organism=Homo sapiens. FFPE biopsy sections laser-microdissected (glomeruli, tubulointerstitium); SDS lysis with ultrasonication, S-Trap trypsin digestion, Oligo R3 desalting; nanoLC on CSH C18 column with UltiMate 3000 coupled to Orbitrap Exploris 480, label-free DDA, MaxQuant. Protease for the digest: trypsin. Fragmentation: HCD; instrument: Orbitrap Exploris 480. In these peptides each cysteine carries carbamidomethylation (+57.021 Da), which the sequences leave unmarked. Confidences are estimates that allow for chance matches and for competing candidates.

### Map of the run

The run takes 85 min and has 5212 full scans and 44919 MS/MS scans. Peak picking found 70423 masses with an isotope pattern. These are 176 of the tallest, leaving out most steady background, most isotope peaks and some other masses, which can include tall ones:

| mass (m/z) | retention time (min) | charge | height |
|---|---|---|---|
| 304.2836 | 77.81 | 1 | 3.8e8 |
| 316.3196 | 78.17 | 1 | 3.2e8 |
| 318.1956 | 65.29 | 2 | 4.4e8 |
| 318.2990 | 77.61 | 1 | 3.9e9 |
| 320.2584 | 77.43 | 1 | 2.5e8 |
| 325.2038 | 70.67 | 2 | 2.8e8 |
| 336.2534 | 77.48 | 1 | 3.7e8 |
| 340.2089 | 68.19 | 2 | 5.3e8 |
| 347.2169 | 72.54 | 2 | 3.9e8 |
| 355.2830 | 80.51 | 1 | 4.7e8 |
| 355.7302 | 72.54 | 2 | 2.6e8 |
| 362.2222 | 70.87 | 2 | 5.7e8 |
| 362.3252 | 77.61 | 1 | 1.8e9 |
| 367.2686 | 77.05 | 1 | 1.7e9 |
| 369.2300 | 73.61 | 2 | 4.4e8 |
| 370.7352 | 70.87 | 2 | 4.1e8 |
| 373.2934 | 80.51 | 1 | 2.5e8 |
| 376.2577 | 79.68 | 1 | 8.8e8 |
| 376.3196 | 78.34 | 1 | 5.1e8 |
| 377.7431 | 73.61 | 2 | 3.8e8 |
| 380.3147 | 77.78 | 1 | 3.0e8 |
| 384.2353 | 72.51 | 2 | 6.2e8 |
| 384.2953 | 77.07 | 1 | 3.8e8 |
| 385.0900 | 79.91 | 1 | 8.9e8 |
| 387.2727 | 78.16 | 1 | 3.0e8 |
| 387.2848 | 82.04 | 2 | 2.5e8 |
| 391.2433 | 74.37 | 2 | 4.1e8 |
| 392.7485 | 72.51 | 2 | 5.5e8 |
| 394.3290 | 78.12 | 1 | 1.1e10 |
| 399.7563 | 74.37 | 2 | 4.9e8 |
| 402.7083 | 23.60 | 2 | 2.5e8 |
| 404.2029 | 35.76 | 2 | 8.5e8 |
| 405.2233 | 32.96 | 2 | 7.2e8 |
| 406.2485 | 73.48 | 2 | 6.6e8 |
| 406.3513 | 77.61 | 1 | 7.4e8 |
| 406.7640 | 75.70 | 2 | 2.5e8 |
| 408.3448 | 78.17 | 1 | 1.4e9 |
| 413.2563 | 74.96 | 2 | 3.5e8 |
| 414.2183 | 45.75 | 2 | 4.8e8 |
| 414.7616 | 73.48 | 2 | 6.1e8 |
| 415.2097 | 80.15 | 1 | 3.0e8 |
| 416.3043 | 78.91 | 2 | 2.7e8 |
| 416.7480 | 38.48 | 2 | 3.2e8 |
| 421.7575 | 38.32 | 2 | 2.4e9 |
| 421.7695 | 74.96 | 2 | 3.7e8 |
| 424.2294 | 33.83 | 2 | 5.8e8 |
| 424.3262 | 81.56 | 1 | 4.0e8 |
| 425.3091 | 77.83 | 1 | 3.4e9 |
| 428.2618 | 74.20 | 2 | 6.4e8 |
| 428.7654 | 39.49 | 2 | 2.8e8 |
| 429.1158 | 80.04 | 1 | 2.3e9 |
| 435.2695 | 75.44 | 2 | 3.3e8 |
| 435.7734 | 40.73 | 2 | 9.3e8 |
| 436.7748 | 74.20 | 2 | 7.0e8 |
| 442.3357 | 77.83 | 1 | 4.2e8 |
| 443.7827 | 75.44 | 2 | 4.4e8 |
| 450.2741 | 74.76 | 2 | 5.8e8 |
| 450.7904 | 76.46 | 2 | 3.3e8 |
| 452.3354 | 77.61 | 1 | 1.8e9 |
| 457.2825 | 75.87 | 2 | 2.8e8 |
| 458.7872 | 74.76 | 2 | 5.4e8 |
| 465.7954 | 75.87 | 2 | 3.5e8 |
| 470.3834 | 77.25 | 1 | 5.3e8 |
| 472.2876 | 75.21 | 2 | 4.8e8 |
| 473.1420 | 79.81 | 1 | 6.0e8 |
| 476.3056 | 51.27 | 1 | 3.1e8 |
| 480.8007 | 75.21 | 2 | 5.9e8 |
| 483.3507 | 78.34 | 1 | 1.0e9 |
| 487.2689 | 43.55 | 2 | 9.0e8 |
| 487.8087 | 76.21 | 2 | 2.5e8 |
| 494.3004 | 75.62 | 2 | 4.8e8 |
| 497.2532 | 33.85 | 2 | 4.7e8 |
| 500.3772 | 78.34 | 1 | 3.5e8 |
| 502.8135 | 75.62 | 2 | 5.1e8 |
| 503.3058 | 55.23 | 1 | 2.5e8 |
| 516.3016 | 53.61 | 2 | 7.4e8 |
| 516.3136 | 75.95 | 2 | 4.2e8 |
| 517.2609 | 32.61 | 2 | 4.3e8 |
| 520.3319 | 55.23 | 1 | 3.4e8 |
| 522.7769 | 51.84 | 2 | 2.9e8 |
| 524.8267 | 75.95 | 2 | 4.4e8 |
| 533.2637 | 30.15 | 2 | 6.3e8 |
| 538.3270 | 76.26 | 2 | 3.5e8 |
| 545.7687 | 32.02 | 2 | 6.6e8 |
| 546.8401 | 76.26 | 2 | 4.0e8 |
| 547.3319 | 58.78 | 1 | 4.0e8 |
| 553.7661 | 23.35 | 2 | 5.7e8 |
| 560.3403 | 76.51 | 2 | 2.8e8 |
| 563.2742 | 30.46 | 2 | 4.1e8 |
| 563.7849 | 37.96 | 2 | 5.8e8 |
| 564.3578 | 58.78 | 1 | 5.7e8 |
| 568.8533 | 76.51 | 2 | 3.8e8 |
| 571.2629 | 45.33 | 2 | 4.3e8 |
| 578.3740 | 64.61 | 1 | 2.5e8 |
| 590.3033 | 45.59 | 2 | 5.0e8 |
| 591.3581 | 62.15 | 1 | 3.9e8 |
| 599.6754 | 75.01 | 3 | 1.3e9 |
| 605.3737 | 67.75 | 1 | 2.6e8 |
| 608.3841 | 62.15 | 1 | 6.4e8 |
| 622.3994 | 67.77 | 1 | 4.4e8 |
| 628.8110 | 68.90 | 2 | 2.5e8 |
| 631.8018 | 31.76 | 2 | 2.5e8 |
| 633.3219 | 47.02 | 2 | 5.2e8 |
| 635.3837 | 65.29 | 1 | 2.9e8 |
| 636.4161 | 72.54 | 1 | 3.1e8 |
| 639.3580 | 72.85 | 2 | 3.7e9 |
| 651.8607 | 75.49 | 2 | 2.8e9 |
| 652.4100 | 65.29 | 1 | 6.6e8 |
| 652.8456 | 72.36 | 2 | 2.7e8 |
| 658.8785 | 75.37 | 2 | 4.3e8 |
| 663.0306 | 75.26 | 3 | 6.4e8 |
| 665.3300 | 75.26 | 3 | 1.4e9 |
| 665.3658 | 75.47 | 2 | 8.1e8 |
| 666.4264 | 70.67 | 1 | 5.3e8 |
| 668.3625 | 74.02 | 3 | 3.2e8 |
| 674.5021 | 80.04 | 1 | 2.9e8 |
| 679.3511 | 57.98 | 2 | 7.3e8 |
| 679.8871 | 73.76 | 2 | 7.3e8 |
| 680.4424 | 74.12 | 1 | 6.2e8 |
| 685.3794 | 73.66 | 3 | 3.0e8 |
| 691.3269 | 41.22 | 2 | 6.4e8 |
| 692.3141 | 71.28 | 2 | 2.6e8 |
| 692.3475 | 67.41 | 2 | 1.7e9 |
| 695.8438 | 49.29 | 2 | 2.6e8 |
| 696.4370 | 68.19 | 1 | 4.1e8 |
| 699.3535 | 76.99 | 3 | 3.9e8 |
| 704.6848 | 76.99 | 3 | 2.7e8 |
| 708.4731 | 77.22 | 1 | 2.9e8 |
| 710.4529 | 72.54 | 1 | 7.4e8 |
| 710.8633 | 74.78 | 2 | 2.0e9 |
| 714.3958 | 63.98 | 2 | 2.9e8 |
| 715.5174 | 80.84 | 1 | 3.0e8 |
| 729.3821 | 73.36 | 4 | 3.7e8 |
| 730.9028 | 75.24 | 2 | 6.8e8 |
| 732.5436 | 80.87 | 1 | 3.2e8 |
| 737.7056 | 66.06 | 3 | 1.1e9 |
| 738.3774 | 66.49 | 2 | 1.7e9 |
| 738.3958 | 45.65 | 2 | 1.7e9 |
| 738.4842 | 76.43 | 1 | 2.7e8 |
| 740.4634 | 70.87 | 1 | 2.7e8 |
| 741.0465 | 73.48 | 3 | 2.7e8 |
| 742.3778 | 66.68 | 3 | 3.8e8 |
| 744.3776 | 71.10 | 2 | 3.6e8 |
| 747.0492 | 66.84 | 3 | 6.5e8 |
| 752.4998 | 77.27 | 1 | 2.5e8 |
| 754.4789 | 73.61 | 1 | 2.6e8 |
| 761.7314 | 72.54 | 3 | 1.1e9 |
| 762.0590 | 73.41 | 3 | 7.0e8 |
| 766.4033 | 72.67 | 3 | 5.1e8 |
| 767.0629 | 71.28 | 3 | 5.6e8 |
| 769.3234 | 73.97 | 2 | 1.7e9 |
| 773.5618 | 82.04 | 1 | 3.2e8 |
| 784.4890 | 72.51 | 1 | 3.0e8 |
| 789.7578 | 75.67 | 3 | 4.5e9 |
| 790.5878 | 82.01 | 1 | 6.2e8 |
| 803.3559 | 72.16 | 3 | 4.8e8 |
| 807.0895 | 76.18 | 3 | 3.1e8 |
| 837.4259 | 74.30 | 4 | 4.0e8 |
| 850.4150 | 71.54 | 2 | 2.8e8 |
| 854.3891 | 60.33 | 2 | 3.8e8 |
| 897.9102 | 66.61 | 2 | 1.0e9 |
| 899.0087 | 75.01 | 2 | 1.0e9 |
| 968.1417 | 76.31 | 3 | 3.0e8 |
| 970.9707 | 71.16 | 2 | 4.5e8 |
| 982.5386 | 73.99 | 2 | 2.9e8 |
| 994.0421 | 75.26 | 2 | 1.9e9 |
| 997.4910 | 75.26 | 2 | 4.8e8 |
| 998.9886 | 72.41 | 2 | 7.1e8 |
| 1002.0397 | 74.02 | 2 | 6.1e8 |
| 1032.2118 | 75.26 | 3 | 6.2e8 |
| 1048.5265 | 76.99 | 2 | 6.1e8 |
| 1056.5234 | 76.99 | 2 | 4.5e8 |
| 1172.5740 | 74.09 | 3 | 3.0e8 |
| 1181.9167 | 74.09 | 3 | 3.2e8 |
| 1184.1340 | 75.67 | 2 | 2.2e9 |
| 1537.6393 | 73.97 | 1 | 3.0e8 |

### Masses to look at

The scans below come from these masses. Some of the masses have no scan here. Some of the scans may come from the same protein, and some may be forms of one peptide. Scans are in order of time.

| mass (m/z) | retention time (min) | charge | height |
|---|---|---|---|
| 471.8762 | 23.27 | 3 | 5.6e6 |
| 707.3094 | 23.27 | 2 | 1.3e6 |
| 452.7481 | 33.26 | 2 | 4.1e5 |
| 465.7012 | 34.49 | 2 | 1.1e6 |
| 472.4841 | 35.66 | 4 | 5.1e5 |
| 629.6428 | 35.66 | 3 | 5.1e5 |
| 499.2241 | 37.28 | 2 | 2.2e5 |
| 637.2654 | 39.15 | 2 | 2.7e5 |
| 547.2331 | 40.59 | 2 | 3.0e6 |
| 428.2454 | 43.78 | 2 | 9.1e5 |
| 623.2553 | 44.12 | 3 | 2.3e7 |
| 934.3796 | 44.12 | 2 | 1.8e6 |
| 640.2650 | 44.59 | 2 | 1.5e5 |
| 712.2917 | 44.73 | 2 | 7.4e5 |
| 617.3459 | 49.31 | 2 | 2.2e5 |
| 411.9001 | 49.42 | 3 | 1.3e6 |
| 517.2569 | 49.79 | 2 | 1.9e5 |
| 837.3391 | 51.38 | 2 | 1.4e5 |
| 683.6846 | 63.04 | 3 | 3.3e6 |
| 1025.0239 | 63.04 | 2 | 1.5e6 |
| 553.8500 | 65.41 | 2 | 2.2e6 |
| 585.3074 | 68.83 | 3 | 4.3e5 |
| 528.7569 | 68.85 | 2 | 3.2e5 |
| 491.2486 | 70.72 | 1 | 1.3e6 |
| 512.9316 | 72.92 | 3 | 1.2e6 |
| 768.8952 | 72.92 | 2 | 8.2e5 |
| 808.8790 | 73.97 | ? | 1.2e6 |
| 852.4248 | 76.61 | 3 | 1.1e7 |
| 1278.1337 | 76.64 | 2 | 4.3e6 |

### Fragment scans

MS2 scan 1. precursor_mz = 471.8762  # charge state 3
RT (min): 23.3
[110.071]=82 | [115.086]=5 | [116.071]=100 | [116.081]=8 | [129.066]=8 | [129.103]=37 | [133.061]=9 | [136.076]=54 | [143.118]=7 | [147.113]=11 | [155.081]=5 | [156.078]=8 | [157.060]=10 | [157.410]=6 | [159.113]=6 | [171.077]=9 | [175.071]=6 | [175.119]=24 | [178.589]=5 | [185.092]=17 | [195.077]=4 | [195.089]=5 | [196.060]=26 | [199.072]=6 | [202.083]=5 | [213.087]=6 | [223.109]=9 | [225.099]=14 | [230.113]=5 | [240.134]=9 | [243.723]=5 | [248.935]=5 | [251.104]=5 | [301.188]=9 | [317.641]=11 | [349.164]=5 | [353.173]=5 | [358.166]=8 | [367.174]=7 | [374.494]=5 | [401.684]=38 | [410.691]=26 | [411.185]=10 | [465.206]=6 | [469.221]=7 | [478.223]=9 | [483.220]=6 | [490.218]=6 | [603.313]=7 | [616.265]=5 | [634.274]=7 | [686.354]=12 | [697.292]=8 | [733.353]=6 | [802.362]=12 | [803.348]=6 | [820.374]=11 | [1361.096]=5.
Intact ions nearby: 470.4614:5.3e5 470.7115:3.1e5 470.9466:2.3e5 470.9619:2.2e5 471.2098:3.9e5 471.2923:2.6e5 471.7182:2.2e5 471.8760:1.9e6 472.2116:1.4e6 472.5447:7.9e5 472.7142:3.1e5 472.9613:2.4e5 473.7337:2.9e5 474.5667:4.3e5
Candidates:
- HSQHGSVSYNSNP: 0.99
From: Filaggrin (FLG, P20930), a common contaminant
Explained peaks: 110.07 immonium H; 116.07 y1; 136.08 immonium Y; 195.09 int. HG; 202.08 int. NS; 213.09 y2-NH3; 223.11 int. SY-CO; 225.10 b2; 230.11 y2; 251.10 int. SY; 317.64 b6++; 358.17 b7-H2O++; 367.17 b7++; 401.68 b8-H2O++; 410.69 b8++; 483.22 b9-H2O++; 490.22 b4; 616.27 b6-H2O; 634.27 b6; 802.36 b8-H2O; 803.35 b8-NH3; 820.37 b8

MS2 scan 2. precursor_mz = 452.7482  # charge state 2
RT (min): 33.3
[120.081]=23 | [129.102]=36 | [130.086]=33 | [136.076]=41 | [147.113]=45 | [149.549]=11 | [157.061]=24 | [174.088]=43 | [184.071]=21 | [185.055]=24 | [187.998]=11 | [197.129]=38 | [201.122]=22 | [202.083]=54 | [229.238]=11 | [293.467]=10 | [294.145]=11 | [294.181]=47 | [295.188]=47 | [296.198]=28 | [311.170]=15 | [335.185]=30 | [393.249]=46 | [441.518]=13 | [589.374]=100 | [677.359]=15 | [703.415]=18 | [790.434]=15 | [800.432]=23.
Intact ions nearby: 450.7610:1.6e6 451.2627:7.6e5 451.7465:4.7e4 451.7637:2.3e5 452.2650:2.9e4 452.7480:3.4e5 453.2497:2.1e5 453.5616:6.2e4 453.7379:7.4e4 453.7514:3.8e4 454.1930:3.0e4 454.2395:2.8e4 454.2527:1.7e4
Candidates:
- NSNPVVFK: 0.99
From: Filaggrin (FLG, P20930), a common contaminant
Explained peaks: 120.08 immonium F; 129.10 y1-H2O; 130.09 y1-NH3; 147.11 y1; 174.09 a2; 184.07 b2-H2O; 185.06 b2-NH3; 197.13 int. PV; 202.08 b2; 294.18 y2; 295.19 y5++; 296.20 int. PVV; 311.17 int. NPV; 393.25 y3; 589.37 y5; 703.42 y6

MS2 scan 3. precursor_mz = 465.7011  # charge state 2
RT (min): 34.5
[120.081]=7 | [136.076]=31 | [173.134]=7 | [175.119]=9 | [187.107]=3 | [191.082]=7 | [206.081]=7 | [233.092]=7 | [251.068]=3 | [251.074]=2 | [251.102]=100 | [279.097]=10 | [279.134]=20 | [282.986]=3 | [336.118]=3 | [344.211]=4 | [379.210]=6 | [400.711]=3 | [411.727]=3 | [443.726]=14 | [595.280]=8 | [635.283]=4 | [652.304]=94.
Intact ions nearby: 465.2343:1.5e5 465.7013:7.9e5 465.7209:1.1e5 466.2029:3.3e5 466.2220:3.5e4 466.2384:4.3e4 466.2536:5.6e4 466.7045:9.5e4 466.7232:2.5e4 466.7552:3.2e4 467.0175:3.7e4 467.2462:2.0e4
Candidates:
- DYGESGFR: 0.95
From: Filaggrin (FLG, P20930), a common contaminant
Explained peaks: 120.08 immonium F; 136.08 immonium Y; 175.12 y1; 251.10 a2; 279.10 b2; 336.12 b3; 379.21 y3; 595.28 y5; 635.28 y6-NH3; 652.30 y6

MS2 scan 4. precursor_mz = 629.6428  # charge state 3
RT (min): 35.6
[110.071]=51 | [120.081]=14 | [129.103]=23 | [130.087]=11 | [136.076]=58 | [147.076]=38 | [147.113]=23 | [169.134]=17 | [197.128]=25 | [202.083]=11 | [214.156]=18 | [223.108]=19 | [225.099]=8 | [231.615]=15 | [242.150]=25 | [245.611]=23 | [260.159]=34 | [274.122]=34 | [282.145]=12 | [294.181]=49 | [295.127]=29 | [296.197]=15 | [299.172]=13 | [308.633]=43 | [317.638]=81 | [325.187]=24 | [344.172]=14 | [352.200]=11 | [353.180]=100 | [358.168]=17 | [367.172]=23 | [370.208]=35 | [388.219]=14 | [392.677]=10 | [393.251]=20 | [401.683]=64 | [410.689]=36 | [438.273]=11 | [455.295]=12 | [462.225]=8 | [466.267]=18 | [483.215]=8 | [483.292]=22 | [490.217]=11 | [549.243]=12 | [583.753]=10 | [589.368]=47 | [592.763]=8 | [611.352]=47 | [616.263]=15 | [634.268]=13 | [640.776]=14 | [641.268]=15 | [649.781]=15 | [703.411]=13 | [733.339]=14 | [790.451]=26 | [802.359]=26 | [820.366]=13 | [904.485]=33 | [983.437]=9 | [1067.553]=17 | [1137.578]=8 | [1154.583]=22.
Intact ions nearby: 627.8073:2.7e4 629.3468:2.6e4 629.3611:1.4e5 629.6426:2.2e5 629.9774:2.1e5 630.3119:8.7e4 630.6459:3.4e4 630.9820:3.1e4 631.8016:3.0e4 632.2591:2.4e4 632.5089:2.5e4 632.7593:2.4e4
Against scan 1, this peptide measures about 473.30 Da heavier. Shared peaks include scan 1's b2, b4, b6, b6++, b7++, b8 and b8++. Shifted by that mass: that scan's y1 to 589.37 (y5 here), y2 to 703.41 (y6 here).
Candidates:
- HSQHGSVSYNSNPVVFK: 0.99
From: Filaggrin (FLG, P20930), a common contaminant
Explained peaks: 110.07 immonium H; 120.08 immonium F; 129.10 y1-H2O; 130.09 y1-NH3; 136.08 immonium Y; 147.11 y1; 197.13 y3++; 202.08 int. NS; 225.10 b2; 245.61 b4++; 274.12 b5++; 294.18 y2; 296.20 int. PVV; 308.63 b6-H2O++; 317.64 b6++; 358.17 b7-H2O++; 367.17 b7++; 393.25 y3; 401.68 b8-H2O++; 410.69 b8++; 483.22 b9-H2O++; 490.22 b4; 549.24 b10++; 583.75 b11-H2O++; 589.37 y5; 592.76 b11++; 616.26 b6-H2O; 634.27 b6; 640.78 b12-H2O++; 641.27 b12-NH3++; 649.78 b12++; 703.41 y6; 733.34 b7; 790.45 y7; 802.36 b8-H2O; 820.37 b8; 904.49 y8; 983.44 b9; 1067.55 y9; 1154.58 y10

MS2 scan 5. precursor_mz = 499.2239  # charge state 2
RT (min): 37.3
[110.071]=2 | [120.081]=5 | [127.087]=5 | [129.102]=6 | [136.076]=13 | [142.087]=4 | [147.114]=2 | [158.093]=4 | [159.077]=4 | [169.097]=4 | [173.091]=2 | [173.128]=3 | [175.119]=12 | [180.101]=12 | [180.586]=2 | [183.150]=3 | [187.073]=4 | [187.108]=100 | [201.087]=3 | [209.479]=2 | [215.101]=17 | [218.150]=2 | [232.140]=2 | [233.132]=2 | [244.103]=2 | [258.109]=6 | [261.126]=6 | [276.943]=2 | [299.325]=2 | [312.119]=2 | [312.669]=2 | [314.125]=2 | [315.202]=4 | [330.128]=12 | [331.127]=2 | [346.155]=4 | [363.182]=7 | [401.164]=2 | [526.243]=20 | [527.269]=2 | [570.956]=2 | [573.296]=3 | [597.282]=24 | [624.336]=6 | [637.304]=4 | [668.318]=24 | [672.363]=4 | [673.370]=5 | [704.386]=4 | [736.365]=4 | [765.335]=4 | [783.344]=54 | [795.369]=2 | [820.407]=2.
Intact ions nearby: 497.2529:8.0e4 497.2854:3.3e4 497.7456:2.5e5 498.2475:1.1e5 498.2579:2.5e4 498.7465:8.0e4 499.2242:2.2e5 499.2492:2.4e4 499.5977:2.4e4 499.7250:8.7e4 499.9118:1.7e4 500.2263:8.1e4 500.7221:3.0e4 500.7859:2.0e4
Candidates:
- DVDAAYMGR: 0.99
From: Keratin, type II cytoskeletal 79 (KRT79, Q5XKE5) (or a close relative), a common contaminant
Explained peaks: 136.08 immonium Y; 158.09 y1-NH3; 159.08 int. DA-CO; 175.12 y1; 187.07 int. DA; 187.11 a2; 215.10 b2; 232.14 y2; 258.11 int. DAA; 312.12 b3-H2O; 330.13 b3; 346.16 y3-NH3; 363.18 y3; 401.16 b4; 526.24 y4; 597.28 y5; 668.32 y6; 765.34 y7-H2O; 783.34 y7

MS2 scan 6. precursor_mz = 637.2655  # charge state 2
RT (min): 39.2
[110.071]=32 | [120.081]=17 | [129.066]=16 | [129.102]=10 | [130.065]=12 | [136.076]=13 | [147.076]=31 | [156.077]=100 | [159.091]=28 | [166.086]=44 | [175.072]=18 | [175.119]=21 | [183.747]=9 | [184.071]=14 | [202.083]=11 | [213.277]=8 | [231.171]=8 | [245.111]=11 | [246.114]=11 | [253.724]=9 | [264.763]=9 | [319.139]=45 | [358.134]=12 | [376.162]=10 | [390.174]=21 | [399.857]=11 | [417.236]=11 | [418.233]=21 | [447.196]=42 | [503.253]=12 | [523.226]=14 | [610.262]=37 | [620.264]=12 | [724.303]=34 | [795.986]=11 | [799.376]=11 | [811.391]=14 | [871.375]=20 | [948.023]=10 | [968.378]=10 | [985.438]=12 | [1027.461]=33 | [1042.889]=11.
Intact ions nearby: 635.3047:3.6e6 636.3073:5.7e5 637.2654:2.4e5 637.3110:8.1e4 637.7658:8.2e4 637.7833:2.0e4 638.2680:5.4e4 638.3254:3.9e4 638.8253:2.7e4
Candidates:
- SSNNFNYGAYH: 0.99
From: Carboxypeptidase A4 (CPA4, Q9UI42)
Explained peaks: 110.07 immonium H; 120.08 immonium F; 129.07 int. GA; 136.08 immonium Y; 147.08 a2; 156.08 y1; 175.07 b2; 184.07 int. SN-H2O; 202.08 int. SN; 319.14 y2; 376.16 int. NNF; 390.17 y3; 447.20 y4; 610.26 y5; 724.30 y6; 871.38 y7; 968.38 y8-NH3

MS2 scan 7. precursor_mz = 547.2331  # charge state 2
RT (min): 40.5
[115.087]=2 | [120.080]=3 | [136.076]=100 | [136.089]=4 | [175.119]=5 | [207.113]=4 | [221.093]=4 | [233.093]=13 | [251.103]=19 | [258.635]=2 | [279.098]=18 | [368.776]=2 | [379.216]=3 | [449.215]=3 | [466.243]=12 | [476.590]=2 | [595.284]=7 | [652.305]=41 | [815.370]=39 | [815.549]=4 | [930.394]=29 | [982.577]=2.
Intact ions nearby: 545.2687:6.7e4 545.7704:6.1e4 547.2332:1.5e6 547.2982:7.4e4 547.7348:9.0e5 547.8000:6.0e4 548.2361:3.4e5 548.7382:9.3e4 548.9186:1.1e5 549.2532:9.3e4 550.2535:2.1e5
Relative to scan 3, the neutral mass is about 163.06 Da heavier. The peaks in common include scan 3's y1, y5 and y6.
Candidates:
- YDYGESGFR: 0.99
From: Filaggrin (FLG, P20930), a common contaminant
Explained peaks: 120.08 immonium F; 136.08 immonium Y; 175.12 y1; 221.09 int. YG; 251.10 a2; 279.10 b2; 449.22 y4-NH3; 466.24 y4; 595.28 y5; 652.31 y6; 815.37 y7; 930.39 y8

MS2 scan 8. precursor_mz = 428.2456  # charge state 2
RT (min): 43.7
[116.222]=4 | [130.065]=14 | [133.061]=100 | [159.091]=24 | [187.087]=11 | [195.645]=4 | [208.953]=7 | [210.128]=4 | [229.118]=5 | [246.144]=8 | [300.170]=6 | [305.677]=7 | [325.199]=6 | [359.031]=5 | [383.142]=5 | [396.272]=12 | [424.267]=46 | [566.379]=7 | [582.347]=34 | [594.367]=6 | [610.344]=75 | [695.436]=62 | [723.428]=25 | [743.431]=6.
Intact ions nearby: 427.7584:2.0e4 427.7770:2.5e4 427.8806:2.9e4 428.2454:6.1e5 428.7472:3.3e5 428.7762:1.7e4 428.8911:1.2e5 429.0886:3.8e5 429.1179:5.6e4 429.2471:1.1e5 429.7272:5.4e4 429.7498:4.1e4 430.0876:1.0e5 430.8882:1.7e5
Candidates:
- RPAVWLN: 0.95
From: Carboxypeptidase A4 (CPA4, Q9UI42)
Explained peaks: 133.06 y1; 159.09 immonium W; 229.12 y2-NH3; 246.14 y2; 300.17 int. WL; 305.68 b5++; 325.20 b3; 396.27 a4; 424.27 b4; 582.35 a5; 610.34 b5; 695.44 a6; 723.43 b6

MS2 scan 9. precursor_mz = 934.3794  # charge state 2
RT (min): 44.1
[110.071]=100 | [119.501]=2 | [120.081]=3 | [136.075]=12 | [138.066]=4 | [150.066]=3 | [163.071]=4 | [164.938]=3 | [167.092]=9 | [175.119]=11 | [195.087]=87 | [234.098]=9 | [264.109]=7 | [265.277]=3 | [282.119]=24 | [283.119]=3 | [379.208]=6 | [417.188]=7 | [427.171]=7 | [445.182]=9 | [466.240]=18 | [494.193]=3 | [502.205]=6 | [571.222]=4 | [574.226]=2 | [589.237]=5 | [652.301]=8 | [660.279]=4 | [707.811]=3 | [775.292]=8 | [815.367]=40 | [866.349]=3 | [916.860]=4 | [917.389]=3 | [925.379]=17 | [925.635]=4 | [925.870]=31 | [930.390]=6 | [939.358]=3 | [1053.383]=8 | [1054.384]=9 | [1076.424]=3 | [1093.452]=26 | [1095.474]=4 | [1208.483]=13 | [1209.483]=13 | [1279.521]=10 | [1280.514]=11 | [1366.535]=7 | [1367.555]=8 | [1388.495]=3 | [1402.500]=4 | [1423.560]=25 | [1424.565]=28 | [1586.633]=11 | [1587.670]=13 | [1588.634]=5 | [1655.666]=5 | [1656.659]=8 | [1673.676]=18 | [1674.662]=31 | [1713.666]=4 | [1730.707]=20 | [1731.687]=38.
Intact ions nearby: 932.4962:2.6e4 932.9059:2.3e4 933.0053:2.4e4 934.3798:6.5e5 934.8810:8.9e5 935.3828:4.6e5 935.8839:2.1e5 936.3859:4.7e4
Against scan 7, this peptide measures about 774.29 Da heavier. Recurring here: that scan's y1, y4, y6, y7 and y8. Shifted by that mass: that scan's b2 to 1053.38 (b10 here).
Candidates:
- HGSYGSADYDYGESGFR: 0.99
From: Filaggrin (FLG, P20930), a common contaminant
Explained peaks: 110.07 immonium H; 120.08 immonium F; 136.08 immonium Y; 167.09 a2; 175.12 y1; 195.09 b2; 264.11 b3-H2O; 282.12 b3; 379.21 y3; 417.19 a4; 427.17 b4-H2O; 445.18 b4; 466.24 y4; 502.21 b5; 571.22 b6-H2O; 589.24 b6; 652.30 y6; 660.28 b7; 775.29 b8; 815.37 y7; 925.38 precursor-H2O++; 925.87 precursor-NH3++; 930.39 y8; 1053.38 b10; 1054.38 b10 isotope; 1076.42 y9-NH3; 1093.45 y9; 1208.48 y10; 1209.48 y10 isotope; 1279.52 y11; 1280.51 y11 isotope; 1366.54 y12; 1402.50 b13; 1423.56 y13; 1424.57 y13 isotope; 1586.63 y14; 1655.67 y15-H2O; 1656.66 y15-NH3; 1673.68 y15; 1713.67 y16-NH3; 1730.71 y16

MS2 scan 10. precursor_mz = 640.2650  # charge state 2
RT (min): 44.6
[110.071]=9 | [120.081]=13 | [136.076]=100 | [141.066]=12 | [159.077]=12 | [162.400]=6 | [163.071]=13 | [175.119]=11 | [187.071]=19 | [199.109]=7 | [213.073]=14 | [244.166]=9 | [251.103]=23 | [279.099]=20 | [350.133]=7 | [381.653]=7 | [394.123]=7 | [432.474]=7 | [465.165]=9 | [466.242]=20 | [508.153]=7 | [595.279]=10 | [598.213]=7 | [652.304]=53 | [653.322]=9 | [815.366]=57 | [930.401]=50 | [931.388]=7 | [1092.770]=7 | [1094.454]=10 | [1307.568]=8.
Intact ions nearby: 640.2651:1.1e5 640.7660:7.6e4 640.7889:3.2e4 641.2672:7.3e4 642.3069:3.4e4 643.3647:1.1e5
Compared with scan 7, this peptide measures about 186.06 Da heavier. Shared peaks include scan 7's y1, y4, y5, y6, y7 and y8. Shifted by that mass: scan 7's b2 to 465.17 (b4 here).
Candidates:
- ADYDYGESGFR: 0.99
From: Filaggrin (FLG, P20930), a common contaminant
Explained peaks: 120.08 immonium F; 136.08 immonium Y; 159.08 a2; 175.12 y1; 187.07 b2; 251.10 int. DY-CO; 279.10 int. DY; 350.13 b3; 394.12 int. DYD; 465.17 b4; 466.24 y4; 595.28 y5; 652.30 y6; 815.37 y7; 930.40 y8

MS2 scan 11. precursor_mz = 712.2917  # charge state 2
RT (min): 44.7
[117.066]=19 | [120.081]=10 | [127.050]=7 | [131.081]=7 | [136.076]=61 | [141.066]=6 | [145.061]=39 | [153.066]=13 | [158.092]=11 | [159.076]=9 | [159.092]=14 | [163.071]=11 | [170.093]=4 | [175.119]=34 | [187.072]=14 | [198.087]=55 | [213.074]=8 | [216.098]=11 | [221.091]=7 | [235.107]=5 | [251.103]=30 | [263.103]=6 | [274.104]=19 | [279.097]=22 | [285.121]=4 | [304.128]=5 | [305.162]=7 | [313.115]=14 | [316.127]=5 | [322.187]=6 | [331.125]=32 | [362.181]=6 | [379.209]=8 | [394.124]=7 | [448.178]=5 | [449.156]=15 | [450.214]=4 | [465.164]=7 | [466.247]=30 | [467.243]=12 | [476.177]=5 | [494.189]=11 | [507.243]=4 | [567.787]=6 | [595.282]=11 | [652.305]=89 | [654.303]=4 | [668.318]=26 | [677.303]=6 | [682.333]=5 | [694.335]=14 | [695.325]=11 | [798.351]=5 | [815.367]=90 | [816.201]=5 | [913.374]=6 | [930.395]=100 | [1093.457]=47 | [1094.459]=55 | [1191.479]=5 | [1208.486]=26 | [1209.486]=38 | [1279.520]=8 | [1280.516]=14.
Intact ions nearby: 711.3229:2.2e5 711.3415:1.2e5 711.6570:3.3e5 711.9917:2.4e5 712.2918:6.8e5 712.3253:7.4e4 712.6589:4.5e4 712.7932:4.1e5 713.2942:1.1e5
Against scan 10, the neutral mass is about 144.05 Da heavier. Shared peaks include scan 10's y1, y5, y6, y7 and y8. Shifted by that mass: scan 10's b2 to 331.13 (b4 here), b3 to 494.19 (b5 here).
Candidates:
- GSADYDYGESGFR: 0.99
From: Filaggrin (FLG, P20930), a common contaminant
Explained peaks: 117.07 a2; 120.08 immonium F; 127.05 b2-H2O; 131.08 int. SA-CO; 136.08 immonium Y; 141.07 int. SA-H2O; 145.06 b2; 158.09 y1-NH3; 159.08 int. SA; 175.12 y1; 187.07 int. AD; 198.09 b3-H2O; 216.10 b3; 221.09 int. YG; 251.10 int. DY-CO; 274.10 int. SAD; 279.10 int. DY; 305.16 y2-NH3; 313.12 b4-H2O; 322.19 y2; 331.13 b4; 362.18 y3-NH3; 379.21 y3; 394.12 int. DYD; 465.16 int. ADYD; 476.18 b5-H2O; 494.19 b5; 595.28 y5; 652.31 y6; 815.37 y7; 913.37 y8-NH3; 930.40 y8; 1093.46 y9; 1094.46 y9 isotope; 1208.49 y10; 1209.49 y10 isotope; 1279.52 y11

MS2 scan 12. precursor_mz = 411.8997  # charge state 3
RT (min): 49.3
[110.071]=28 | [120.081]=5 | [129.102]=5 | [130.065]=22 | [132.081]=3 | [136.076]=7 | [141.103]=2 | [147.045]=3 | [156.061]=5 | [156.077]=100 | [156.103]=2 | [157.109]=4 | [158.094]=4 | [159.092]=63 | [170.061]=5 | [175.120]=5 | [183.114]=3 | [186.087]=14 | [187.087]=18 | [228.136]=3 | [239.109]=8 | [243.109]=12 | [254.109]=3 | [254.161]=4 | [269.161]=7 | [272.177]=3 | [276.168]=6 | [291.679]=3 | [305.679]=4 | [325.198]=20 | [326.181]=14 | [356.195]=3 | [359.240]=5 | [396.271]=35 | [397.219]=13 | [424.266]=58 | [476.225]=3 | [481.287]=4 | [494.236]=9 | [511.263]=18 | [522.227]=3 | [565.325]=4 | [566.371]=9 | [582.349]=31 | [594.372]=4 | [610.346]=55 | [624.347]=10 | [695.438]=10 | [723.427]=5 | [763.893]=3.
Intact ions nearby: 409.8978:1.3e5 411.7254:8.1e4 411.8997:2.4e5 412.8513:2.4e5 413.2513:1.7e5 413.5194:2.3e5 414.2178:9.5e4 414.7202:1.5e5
Against scan 8, the neutral mass is about 378.20 Da heavier. Recurring here: that scan's b3, b4, b5, b5++ and b6. Shifted by that mass: scan 8's y1 to 511.26 (y5 here), y2 to 624.35 (y6 here).
Candidates:
- RPAVWLNAGIH: 0.99
From: Carboxypeptidase A4 (CPA4, Q9UI42)
Explained peaks: 110.07 immonium H; 156.08 y1; 158.09 int. NA-CO; 159.09 immonium W; 186.09 int. NA; 228.14 int. LN; 243.11 int. NAG; 254.16 b2; 269.16 y2; 305.68 b5++; 325.20 b3; 326.18 y3; 356.20 int. LNAG; 396.27 a4; 397.22 y4; 424.27 b4; 494.24 y5-NH3; 511.26 y5; 582.35 a5; 610.35 b5; 624.35 y6; 695.44 a6; 723.43 b6

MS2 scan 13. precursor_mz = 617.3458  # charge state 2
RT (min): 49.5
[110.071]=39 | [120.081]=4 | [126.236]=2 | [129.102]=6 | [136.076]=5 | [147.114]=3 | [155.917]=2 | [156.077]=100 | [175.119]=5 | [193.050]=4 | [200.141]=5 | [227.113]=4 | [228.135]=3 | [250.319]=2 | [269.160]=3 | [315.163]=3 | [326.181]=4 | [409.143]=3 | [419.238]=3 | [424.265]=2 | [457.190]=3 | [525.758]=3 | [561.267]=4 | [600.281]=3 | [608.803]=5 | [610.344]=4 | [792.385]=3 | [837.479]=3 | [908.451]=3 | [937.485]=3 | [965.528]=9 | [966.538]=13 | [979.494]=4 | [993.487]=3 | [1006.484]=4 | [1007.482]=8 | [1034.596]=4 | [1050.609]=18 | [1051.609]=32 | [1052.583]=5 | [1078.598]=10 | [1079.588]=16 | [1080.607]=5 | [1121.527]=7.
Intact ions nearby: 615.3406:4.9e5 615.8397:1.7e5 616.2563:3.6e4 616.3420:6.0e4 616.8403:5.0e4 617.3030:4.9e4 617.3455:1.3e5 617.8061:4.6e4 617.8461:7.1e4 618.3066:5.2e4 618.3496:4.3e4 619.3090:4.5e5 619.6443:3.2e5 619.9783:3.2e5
Same neutral mass as scan 12, at another charge and at about the same time. Shared peaks include that scan's b4, b5, y1, y2 and y3.
Candidates:
- RPAVWLNAGIH: 0.99
From: Carboxypeptidase A4 (CPA4, Q9UI42)
Explained peaks: 110.07 immonium H; 156.08 y1; 200.14 int. LN-CO; 228.14 int. LN; 269.16 y2; 326.18 y3; 419.24 b7++; 424.27 b4; 610.34 b5; 965.53 b9

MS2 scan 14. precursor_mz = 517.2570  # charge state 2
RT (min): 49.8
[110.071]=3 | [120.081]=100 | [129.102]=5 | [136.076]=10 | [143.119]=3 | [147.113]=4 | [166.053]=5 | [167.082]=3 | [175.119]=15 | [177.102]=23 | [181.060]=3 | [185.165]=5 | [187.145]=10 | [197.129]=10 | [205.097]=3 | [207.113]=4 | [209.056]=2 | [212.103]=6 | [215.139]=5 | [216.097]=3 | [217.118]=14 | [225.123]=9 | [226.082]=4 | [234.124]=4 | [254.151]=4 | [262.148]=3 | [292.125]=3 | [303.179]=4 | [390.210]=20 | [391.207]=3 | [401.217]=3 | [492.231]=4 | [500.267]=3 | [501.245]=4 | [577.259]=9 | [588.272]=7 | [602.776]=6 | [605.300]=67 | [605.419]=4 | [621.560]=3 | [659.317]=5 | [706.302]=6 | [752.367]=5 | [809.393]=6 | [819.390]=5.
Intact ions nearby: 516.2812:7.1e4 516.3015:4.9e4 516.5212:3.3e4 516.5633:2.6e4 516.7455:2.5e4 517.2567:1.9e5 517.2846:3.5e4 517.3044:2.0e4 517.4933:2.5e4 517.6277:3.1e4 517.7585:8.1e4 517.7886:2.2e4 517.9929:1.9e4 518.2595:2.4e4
Candidates:
- (-17.03)-QLGFSQSQR: 0.99
From: Filaggrin (FLG, P20930), a common contaminant
Explained peaks: 120.08 immonium F; 175.12 y1; 177.10 int. GF-CO; 197.13 a2; 205.10 int. GF; 207.11 b2-H2O; 216.10 int. SQ; 225.12 b2; 254.15 a3; 303.18 y2; 390.21 y3; 501.25 y4-NH3; 588.27 y5-NH3; 605.30 y5; 752.37 y6; 809.39 y7

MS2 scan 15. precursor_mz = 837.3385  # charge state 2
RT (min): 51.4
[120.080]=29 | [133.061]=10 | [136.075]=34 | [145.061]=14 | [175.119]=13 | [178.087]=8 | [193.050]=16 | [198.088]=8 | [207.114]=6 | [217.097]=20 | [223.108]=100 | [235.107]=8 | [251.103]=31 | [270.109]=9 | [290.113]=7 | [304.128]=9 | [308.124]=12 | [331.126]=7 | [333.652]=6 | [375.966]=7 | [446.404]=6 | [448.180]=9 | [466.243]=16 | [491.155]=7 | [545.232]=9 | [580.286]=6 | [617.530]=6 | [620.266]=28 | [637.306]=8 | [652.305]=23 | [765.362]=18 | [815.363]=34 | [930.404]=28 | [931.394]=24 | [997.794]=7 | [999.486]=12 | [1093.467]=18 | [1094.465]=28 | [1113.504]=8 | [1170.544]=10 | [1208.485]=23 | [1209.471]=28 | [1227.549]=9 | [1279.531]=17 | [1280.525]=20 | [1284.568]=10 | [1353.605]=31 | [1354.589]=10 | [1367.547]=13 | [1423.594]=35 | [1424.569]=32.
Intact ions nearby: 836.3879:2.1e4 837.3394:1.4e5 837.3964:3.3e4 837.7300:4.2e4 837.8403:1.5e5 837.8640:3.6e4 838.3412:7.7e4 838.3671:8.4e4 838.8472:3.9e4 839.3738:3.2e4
Relative to scan 9, the neutral mass is about 194.08 Da lighter. The peaks in common include that scan's y1, y4, y6, y7, y8, y9, y10 and y11. Shifted by that mass: that scan's b4 to 251.10 (b2 here), b5 to 308.12 (b3 here).
Candidates:
- SYGSADYDYGESGFR: 0.99
From: Filaggrin (FLG, P20930), a common contaminant
Explained peaks: 120.08 immonium F; 136.08 immonium Y; 145.06 int. GS; 175.12 y1; 223.11 a2; 251.10 b2; 290.11 b3-H2O; 308.12 b3; 331.13 int. GSAD; 448.18 b5-H2O; 466.24 y4; 652.31 y6; 815.36 y7; 930.40 y8; 1093.47 y9; 1208.49 y10; 1279.53 y11; 1280.53 y11 isotope; 1423.59 y13

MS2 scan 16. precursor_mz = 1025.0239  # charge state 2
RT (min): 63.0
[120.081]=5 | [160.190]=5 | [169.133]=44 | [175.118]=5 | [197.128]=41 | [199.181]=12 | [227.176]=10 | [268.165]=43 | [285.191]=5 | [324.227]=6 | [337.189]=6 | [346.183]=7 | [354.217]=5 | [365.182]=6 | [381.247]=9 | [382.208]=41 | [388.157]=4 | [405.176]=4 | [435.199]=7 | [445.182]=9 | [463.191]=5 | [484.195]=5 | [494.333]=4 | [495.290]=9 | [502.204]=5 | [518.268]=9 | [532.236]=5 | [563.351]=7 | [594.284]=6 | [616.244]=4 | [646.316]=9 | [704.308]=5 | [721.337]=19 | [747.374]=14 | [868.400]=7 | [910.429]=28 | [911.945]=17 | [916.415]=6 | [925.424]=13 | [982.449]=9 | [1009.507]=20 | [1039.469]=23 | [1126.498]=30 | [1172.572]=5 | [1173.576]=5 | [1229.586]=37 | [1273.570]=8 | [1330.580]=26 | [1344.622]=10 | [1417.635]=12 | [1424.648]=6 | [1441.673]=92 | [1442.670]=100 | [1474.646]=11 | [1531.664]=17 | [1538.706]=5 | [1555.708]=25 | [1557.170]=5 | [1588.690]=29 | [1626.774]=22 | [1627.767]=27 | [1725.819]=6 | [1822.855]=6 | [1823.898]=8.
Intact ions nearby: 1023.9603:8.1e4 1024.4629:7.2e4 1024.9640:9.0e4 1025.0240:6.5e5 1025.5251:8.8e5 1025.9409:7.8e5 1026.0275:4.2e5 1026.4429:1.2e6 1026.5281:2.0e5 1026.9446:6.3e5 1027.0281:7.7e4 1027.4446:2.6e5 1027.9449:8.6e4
Candidates:
- LLPVANPDGYVYTQTQNR: 0.99
From: Carboxypeptidase A4 (CPA4, Q9UI42)
Explained peaks: 175.12 y1; 199.18 a2; 227.18 b2; 268.17 int. PVA; 324.23 b3; 381.25 int. LPVA; 382.21 int. PVAN; 494.33 b5; 518.27 y4; 532.24 int. PDGYV; 594.28 int. PVANPD; 646.32 y5; 721.34 y12++; 747.37 y6; 910.43 y7; 911.95 y16++; 1009.51 y8; 1172.57 y9; 1173.58 y9 isotope; 1229.59 y10; 1344.62 y11; 1424.65 y12-NH3; 1441.67 y12; 1442.67 y12 isotope; 1538.71 y13-NH3; 1555.71 y13; 1626.77 y14; 1627.77 y14 isotope; 1725.82 y15; 1822.86 y16

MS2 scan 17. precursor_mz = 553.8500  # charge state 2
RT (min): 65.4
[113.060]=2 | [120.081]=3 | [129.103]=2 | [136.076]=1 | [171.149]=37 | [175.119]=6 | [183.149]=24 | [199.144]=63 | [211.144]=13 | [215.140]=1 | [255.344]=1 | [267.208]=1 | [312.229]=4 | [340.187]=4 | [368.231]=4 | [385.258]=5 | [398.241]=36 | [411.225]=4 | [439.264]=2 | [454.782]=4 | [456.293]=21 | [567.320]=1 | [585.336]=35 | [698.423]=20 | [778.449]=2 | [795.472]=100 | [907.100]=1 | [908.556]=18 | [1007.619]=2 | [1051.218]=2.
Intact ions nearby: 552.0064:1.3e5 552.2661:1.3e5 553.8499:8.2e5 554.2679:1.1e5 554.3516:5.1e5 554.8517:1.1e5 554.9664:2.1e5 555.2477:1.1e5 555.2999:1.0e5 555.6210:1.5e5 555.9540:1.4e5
Candidates:
- VVLPIEAPIR: 0.99
From: Cytochrome c oxidase subunit 2 (MT-CO2, P00403)
Explained peaks: 171.15 a2; 175.12 y1; 183.15 int. LP-CO; 199.14 b2; 211.14 int. LP; 312.23 b3; 340.19 int. PIE; 368.23 y3-NH3; 385.26 y3; 398.24 y7++; 411.23 int. PIEA; 439.26 y4-NH3; 454.78 y8++; 456.29 y4; 567.32 y5-H2O; 585.34 y5; 698.42 y6; 778.45 y7-NH3; 795.47 y7; 908.56 y8; 1007.62 y9

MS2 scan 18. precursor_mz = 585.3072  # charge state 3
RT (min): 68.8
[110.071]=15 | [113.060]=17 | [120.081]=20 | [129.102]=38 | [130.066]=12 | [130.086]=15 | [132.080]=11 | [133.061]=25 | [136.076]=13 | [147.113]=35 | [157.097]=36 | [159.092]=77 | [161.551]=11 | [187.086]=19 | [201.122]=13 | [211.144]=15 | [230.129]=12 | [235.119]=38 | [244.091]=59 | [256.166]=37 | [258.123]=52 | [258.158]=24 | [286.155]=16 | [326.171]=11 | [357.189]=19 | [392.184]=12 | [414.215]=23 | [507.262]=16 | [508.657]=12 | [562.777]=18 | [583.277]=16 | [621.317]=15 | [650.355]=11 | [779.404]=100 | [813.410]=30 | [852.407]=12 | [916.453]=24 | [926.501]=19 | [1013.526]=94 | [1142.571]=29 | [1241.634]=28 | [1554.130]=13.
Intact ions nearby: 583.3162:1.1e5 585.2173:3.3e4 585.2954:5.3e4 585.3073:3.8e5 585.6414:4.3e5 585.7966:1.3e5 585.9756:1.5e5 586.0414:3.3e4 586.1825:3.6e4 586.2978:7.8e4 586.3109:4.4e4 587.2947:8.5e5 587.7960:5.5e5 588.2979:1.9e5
Candidates:
- VGVAWVEPHPVYSWK: 0.99
From: Brain-specific serine protease 4 (PRSS22, Q9GZN4)
Explained peaks: 110.07 immonium H; 129.10 a2; 130.09 y1-NH3; 136.08 immonium Y; 147.11 y1; 157.10 b2; 159.09 immonium W; 230.13 int. AW-CO; 235.12 int. PH; 256.17 b3; 258.12 int. AW; 258.16 int. WV-CO; 286.16 int. WV; 326.17 int. VEP; 414.22 int. GVAW; 507.26 y8++; 562.78 y9-H2O++; 583.28 y4; 621.32 y10++; 779.40 y6; 916.45 y7; 1013.53 y8; 1142.57 y9; 1241.63 y10

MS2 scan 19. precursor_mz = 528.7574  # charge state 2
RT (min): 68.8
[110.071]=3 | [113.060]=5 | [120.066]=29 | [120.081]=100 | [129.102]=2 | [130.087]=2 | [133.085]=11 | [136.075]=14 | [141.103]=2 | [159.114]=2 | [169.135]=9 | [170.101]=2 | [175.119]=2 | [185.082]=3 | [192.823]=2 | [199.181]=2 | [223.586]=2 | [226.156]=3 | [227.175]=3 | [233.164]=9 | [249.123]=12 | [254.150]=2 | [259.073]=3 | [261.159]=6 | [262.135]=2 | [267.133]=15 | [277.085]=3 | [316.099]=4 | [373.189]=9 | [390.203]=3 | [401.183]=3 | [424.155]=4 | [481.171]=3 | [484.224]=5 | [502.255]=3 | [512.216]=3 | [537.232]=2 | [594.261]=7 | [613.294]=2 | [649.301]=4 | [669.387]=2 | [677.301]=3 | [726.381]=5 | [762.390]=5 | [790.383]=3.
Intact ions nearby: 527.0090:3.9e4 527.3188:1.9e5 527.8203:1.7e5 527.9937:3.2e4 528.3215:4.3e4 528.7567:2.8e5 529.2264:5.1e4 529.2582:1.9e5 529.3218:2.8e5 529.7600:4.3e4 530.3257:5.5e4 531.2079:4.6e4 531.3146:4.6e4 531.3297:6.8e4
Candidates:
- IFEM(+15.99)GPVFT: 0.98
From: Cytochrome c oxidase subunit 2 (MT-CO2, P00403)
Explained peaks: 120.07 y1; 120.08 immonium F; 233.16 a2; 249.12 y2-H2O; 254.15 int. GPV; 259.07 int. EM(+15.99)-H2O; 261.16 b2; 267.13 y2; 277.09 int. EM(+15.99); 390.20 b3; 401.18 int. M(+15.99)GPV; 424.16 int. FEM(+15.99); 537.23 b4; 594.26 b5; 649.30 y6-H2O; 726.38 b7-CH4SO; 762.39 a7; 790.38 b7

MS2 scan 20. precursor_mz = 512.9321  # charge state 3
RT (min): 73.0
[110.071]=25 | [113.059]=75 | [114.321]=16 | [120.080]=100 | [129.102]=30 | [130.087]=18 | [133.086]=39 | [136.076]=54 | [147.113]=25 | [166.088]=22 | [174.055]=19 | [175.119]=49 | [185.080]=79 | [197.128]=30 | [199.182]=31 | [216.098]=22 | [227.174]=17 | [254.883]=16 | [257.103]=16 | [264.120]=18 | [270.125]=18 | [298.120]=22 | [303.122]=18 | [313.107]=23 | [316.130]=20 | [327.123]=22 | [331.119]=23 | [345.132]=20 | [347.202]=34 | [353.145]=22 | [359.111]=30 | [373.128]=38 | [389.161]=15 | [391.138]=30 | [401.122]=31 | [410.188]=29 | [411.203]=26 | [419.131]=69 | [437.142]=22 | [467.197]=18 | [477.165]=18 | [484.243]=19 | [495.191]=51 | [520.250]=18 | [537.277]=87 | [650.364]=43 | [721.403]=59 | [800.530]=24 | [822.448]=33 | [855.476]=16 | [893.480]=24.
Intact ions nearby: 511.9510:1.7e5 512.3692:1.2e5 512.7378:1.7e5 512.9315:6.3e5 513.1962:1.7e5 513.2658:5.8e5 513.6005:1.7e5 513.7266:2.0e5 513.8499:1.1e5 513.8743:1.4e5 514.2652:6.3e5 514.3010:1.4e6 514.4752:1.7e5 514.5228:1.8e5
Candidates:
- EWISQATAIW(+3.99)TAR: 0.90
From: Carboxypeptidase A4 (CPA4, Q9UI42)
Explained peaks: 175.12 y1; 298.12 b2-H2O; 316.13 b2; 347.20 y3; 411.20 b3-H2O; 520.25 y4-NH3; 537.28 y4; 650.36 y5; 721.40 y6; 822.45 y7; 893.48 y8

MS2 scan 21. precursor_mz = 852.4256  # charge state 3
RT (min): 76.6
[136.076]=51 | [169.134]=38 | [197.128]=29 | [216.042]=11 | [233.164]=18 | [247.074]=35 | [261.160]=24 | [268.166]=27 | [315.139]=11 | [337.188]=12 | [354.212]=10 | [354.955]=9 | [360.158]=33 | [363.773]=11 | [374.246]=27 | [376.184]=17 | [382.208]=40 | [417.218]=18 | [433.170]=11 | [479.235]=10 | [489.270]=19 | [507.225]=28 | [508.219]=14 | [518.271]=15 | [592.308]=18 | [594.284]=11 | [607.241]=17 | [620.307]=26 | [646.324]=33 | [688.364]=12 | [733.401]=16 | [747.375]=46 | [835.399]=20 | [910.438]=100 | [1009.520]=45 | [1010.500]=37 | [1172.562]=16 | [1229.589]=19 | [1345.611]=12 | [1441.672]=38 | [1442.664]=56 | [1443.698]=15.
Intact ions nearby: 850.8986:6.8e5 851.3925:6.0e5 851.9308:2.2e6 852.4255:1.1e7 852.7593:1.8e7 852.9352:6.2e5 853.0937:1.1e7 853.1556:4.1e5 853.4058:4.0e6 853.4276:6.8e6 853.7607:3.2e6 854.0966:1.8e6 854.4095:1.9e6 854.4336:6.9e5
Compared with scan 16, this peptide measures about 506.22 Da heavier. Recurring here: scan 16's y4, y5, y6, y7, y8, y9, y10 and y12. Shifted by that mass: scan 16's b2 to 733.40 (b6 here).
Candidates:
- MDIFLLPVANPDGYVYTQTQNR: 0.99
From: Carboxypeptidase A4 (CPA4, Q9UI42)
Explained peaks: 136.08 immonium Y; 169.13 int. PV-CO; 197.13 int. PV; 233.16 int. IF-CO; 247.07 b2; 261.16 int. IF; 268.17 int. PVA; 360.16 b3; 374.25 int. IFL; 376.18 int. DIF; 382.21 int. PVAN; 417.22 y3; 433.17 int. PDGY; 479.24 a4; 489.27 int. DIFL; 507.23 b4; 518.27 y4; 594.28 int. PVANPD; 620.31 b5; 646.32 y5; 733.40 b6; 747.38 y6; 910.44 y7; 1009.52 y8; 1172.56 y9; 1229.59 y10; 1441.67 y12; 1442.66 y12 isotope

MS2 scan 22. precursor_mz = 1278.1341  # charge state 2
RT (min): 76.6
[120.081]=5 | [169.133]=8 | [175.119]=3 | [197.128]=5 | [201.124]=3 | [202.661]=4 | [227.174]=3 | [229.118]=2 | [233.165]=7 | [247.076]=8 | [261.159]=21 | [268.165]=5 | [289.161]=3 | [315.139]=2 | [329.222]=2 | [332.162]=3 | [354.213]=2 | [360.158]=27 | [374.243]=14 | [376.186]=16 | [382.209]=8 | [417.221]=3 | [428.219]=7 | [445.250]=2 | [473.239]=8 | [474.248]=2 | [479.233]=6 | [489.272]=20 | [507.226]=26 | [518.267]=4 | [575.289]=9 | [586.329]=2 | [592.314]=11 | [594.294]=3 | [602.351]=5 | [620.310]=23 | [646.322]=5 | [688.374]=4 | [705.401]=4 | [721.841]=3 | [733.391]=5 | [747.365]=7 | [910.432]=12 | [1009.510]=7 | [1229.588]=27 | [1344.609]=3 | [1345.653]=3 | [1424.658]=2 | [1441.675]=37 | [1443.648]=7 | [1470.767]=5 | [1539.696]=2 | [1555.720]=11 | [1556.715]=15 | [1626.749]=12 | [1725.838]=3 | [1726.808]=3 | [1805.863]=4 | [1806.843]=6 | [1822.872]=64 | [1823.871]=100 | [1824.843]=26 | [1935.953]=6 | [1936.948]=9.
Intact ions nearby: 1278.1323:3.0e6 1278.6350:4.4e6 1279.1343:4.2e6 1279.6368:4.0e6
Same neutral mass as scan 21, at another charge and at about the same time. The peaks in common include scan 21's y3, y4, y5, y6, y7, y8, y10 and y12.
Candidates:
- MDIFLLPVANPDGYVYTQTQNR: 0.99
From: Carboxypeptidase A4 (CPA4, Q9UI42)
Explained peaks: 120.08 immonium F; 169.13 int. PV-CO; 175.12 y1; 197.13 int. PV; 201.12 int. DI-CO; 227.17 int. LL; 229.12 int. DI; 233.17 int. IF-CO; 247.08 b2; 261.16 int. IF; 268.17 int. PVA; 289.16 y2; 332.16 a3; 360.16 b3; 374.24 int. IFL; 376.19 int. DIF; 382.21 int. PVAN; 417.22 y3; 479.23 a4; 489.27 int. DIFL; 507.23 b4; 518.27 y4; 592.31 a5; 620.31 b5; 646.32 y5; 705.40 a6; 733.39 b6; 747.37 y6; 910.43 y7; 1009.51 y8; 1229.59 y10; 1344.61 y11; 1424.66 y12-NH3; 1441.68 y12; 1555.72 y13; 1556.72 y13 isotope; 1626.75 y14; 1725.84 y15; 1805.86 y16-NH3; 1822.87 y16; 1823.87 y16 isotope; 1935.95 y17; 1936.95 y17 isotope

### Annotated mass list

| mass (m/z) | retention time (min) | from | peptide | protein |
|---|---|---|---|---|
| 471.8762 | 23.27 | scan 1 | HSQHGSVSYNSNP | FLG, a contaminant |
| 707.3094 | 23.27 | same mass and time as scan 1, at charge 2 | HSQHGSVSYNSNP | FLG, a contaminant |
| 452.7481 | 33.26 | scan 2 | NSNPVVFK | FLG, a contaminant |
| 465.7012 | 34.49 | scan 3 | DYGESGFR | FLG, a contaminant |
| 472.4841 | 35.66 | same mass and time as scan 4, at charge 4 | HSQHGSVSYNSNPVVFK | FLG, a contaminant |
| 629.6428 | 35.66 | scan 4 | HSQHGSVSYNSNPVVFK | FLG, a contaminant |
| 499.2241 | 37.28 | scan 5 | DVDAAYMGR | KRT79 (or a close relative), a contaminant |
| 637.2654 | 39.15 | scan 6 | SSNNFNYGAYH | CPA4 |
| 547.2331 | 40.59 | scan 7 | YDYGESGFR | FLG, a contaminant |
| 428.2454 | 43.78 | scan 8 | RPAVWLN | CPA4 |
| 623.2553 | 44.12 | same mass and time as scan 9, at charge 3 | HGSYGSADYDYGESGFR | FLG, a contaminant |
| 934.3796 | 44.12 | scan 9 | HGSYGSADYDYGESGFR | FLG, a contaminant |
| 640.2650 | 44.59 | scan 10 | ADYDYGESGFR | FLG, a contaminant |
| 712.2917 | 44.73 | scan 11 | GSADYDYGESGFR | FLG, a contaminant |
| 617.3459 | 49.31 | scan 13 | RPAVWLNAGIH | CPA4 |
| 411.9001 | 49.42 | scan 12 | RPAVWLNAGIH | CPA4 |
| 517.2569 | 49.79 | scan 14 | (-17.03)-QLGFSQSQR | FLG, a contaminant |
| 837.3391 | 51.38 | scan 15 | SYGSADYDYGESGFR | FLG, a contaminant |
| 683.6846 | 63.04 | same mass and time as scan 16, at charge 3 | LLPVANPDGYVYTQTQNR | CPA4 |
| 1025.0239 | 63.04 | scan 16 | LLPVANPDGYVYTQTQNR | CPA4 |
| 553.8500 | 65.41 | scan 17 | VVLPIEAPIR | MT-CO2 |
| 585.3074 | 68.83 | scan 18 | VGVAWVEPHPVYSWK | PRSS22 |
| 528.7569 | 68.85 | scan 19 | IFEM(+15.99)GPVFT | MT-CO2 |
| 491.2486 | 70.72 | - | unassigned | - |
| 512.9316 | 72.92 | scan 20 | EWISQATAIW(+3.99)TAR | CPA4 |
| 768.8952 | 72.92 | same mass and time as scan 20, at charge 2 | EWISQATAIW(+3.99)TAR | CPA4 |
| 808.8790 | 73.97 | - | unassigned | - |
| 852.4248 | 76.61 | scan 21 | MDIFLLPVANPDGYVYTQTQNR | CPA4 |
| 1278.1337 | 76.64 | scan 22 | MDIFLLPVANPDGYVYTQTQNR | CPA4 |

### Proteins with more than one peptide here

- Scans 1, 2, 3, 4, 7, 9, 10, 11, 14 and 15: 10 peptides of Filaggrin (FLG, P20930), a common contaminant. These scans cover residues 3976-4009 and 4048-4056 of its 4061 residues.
- Scans 6, 8, 12, 13, 16, 20, 21 and 22: 6 peptides of Carboxypeptidase A4 (CPA4, Q9UI42). These scans cover residues 114-124, 171-181, 184-196 and 215-236 of its 421 residues.
- Scans 17 and 19: 2 peptides of Cytochrome c oxidase subunit 2 (MT-CO2, P00403). These scans cover residues 142-151 and 218-226 of its 227 residues.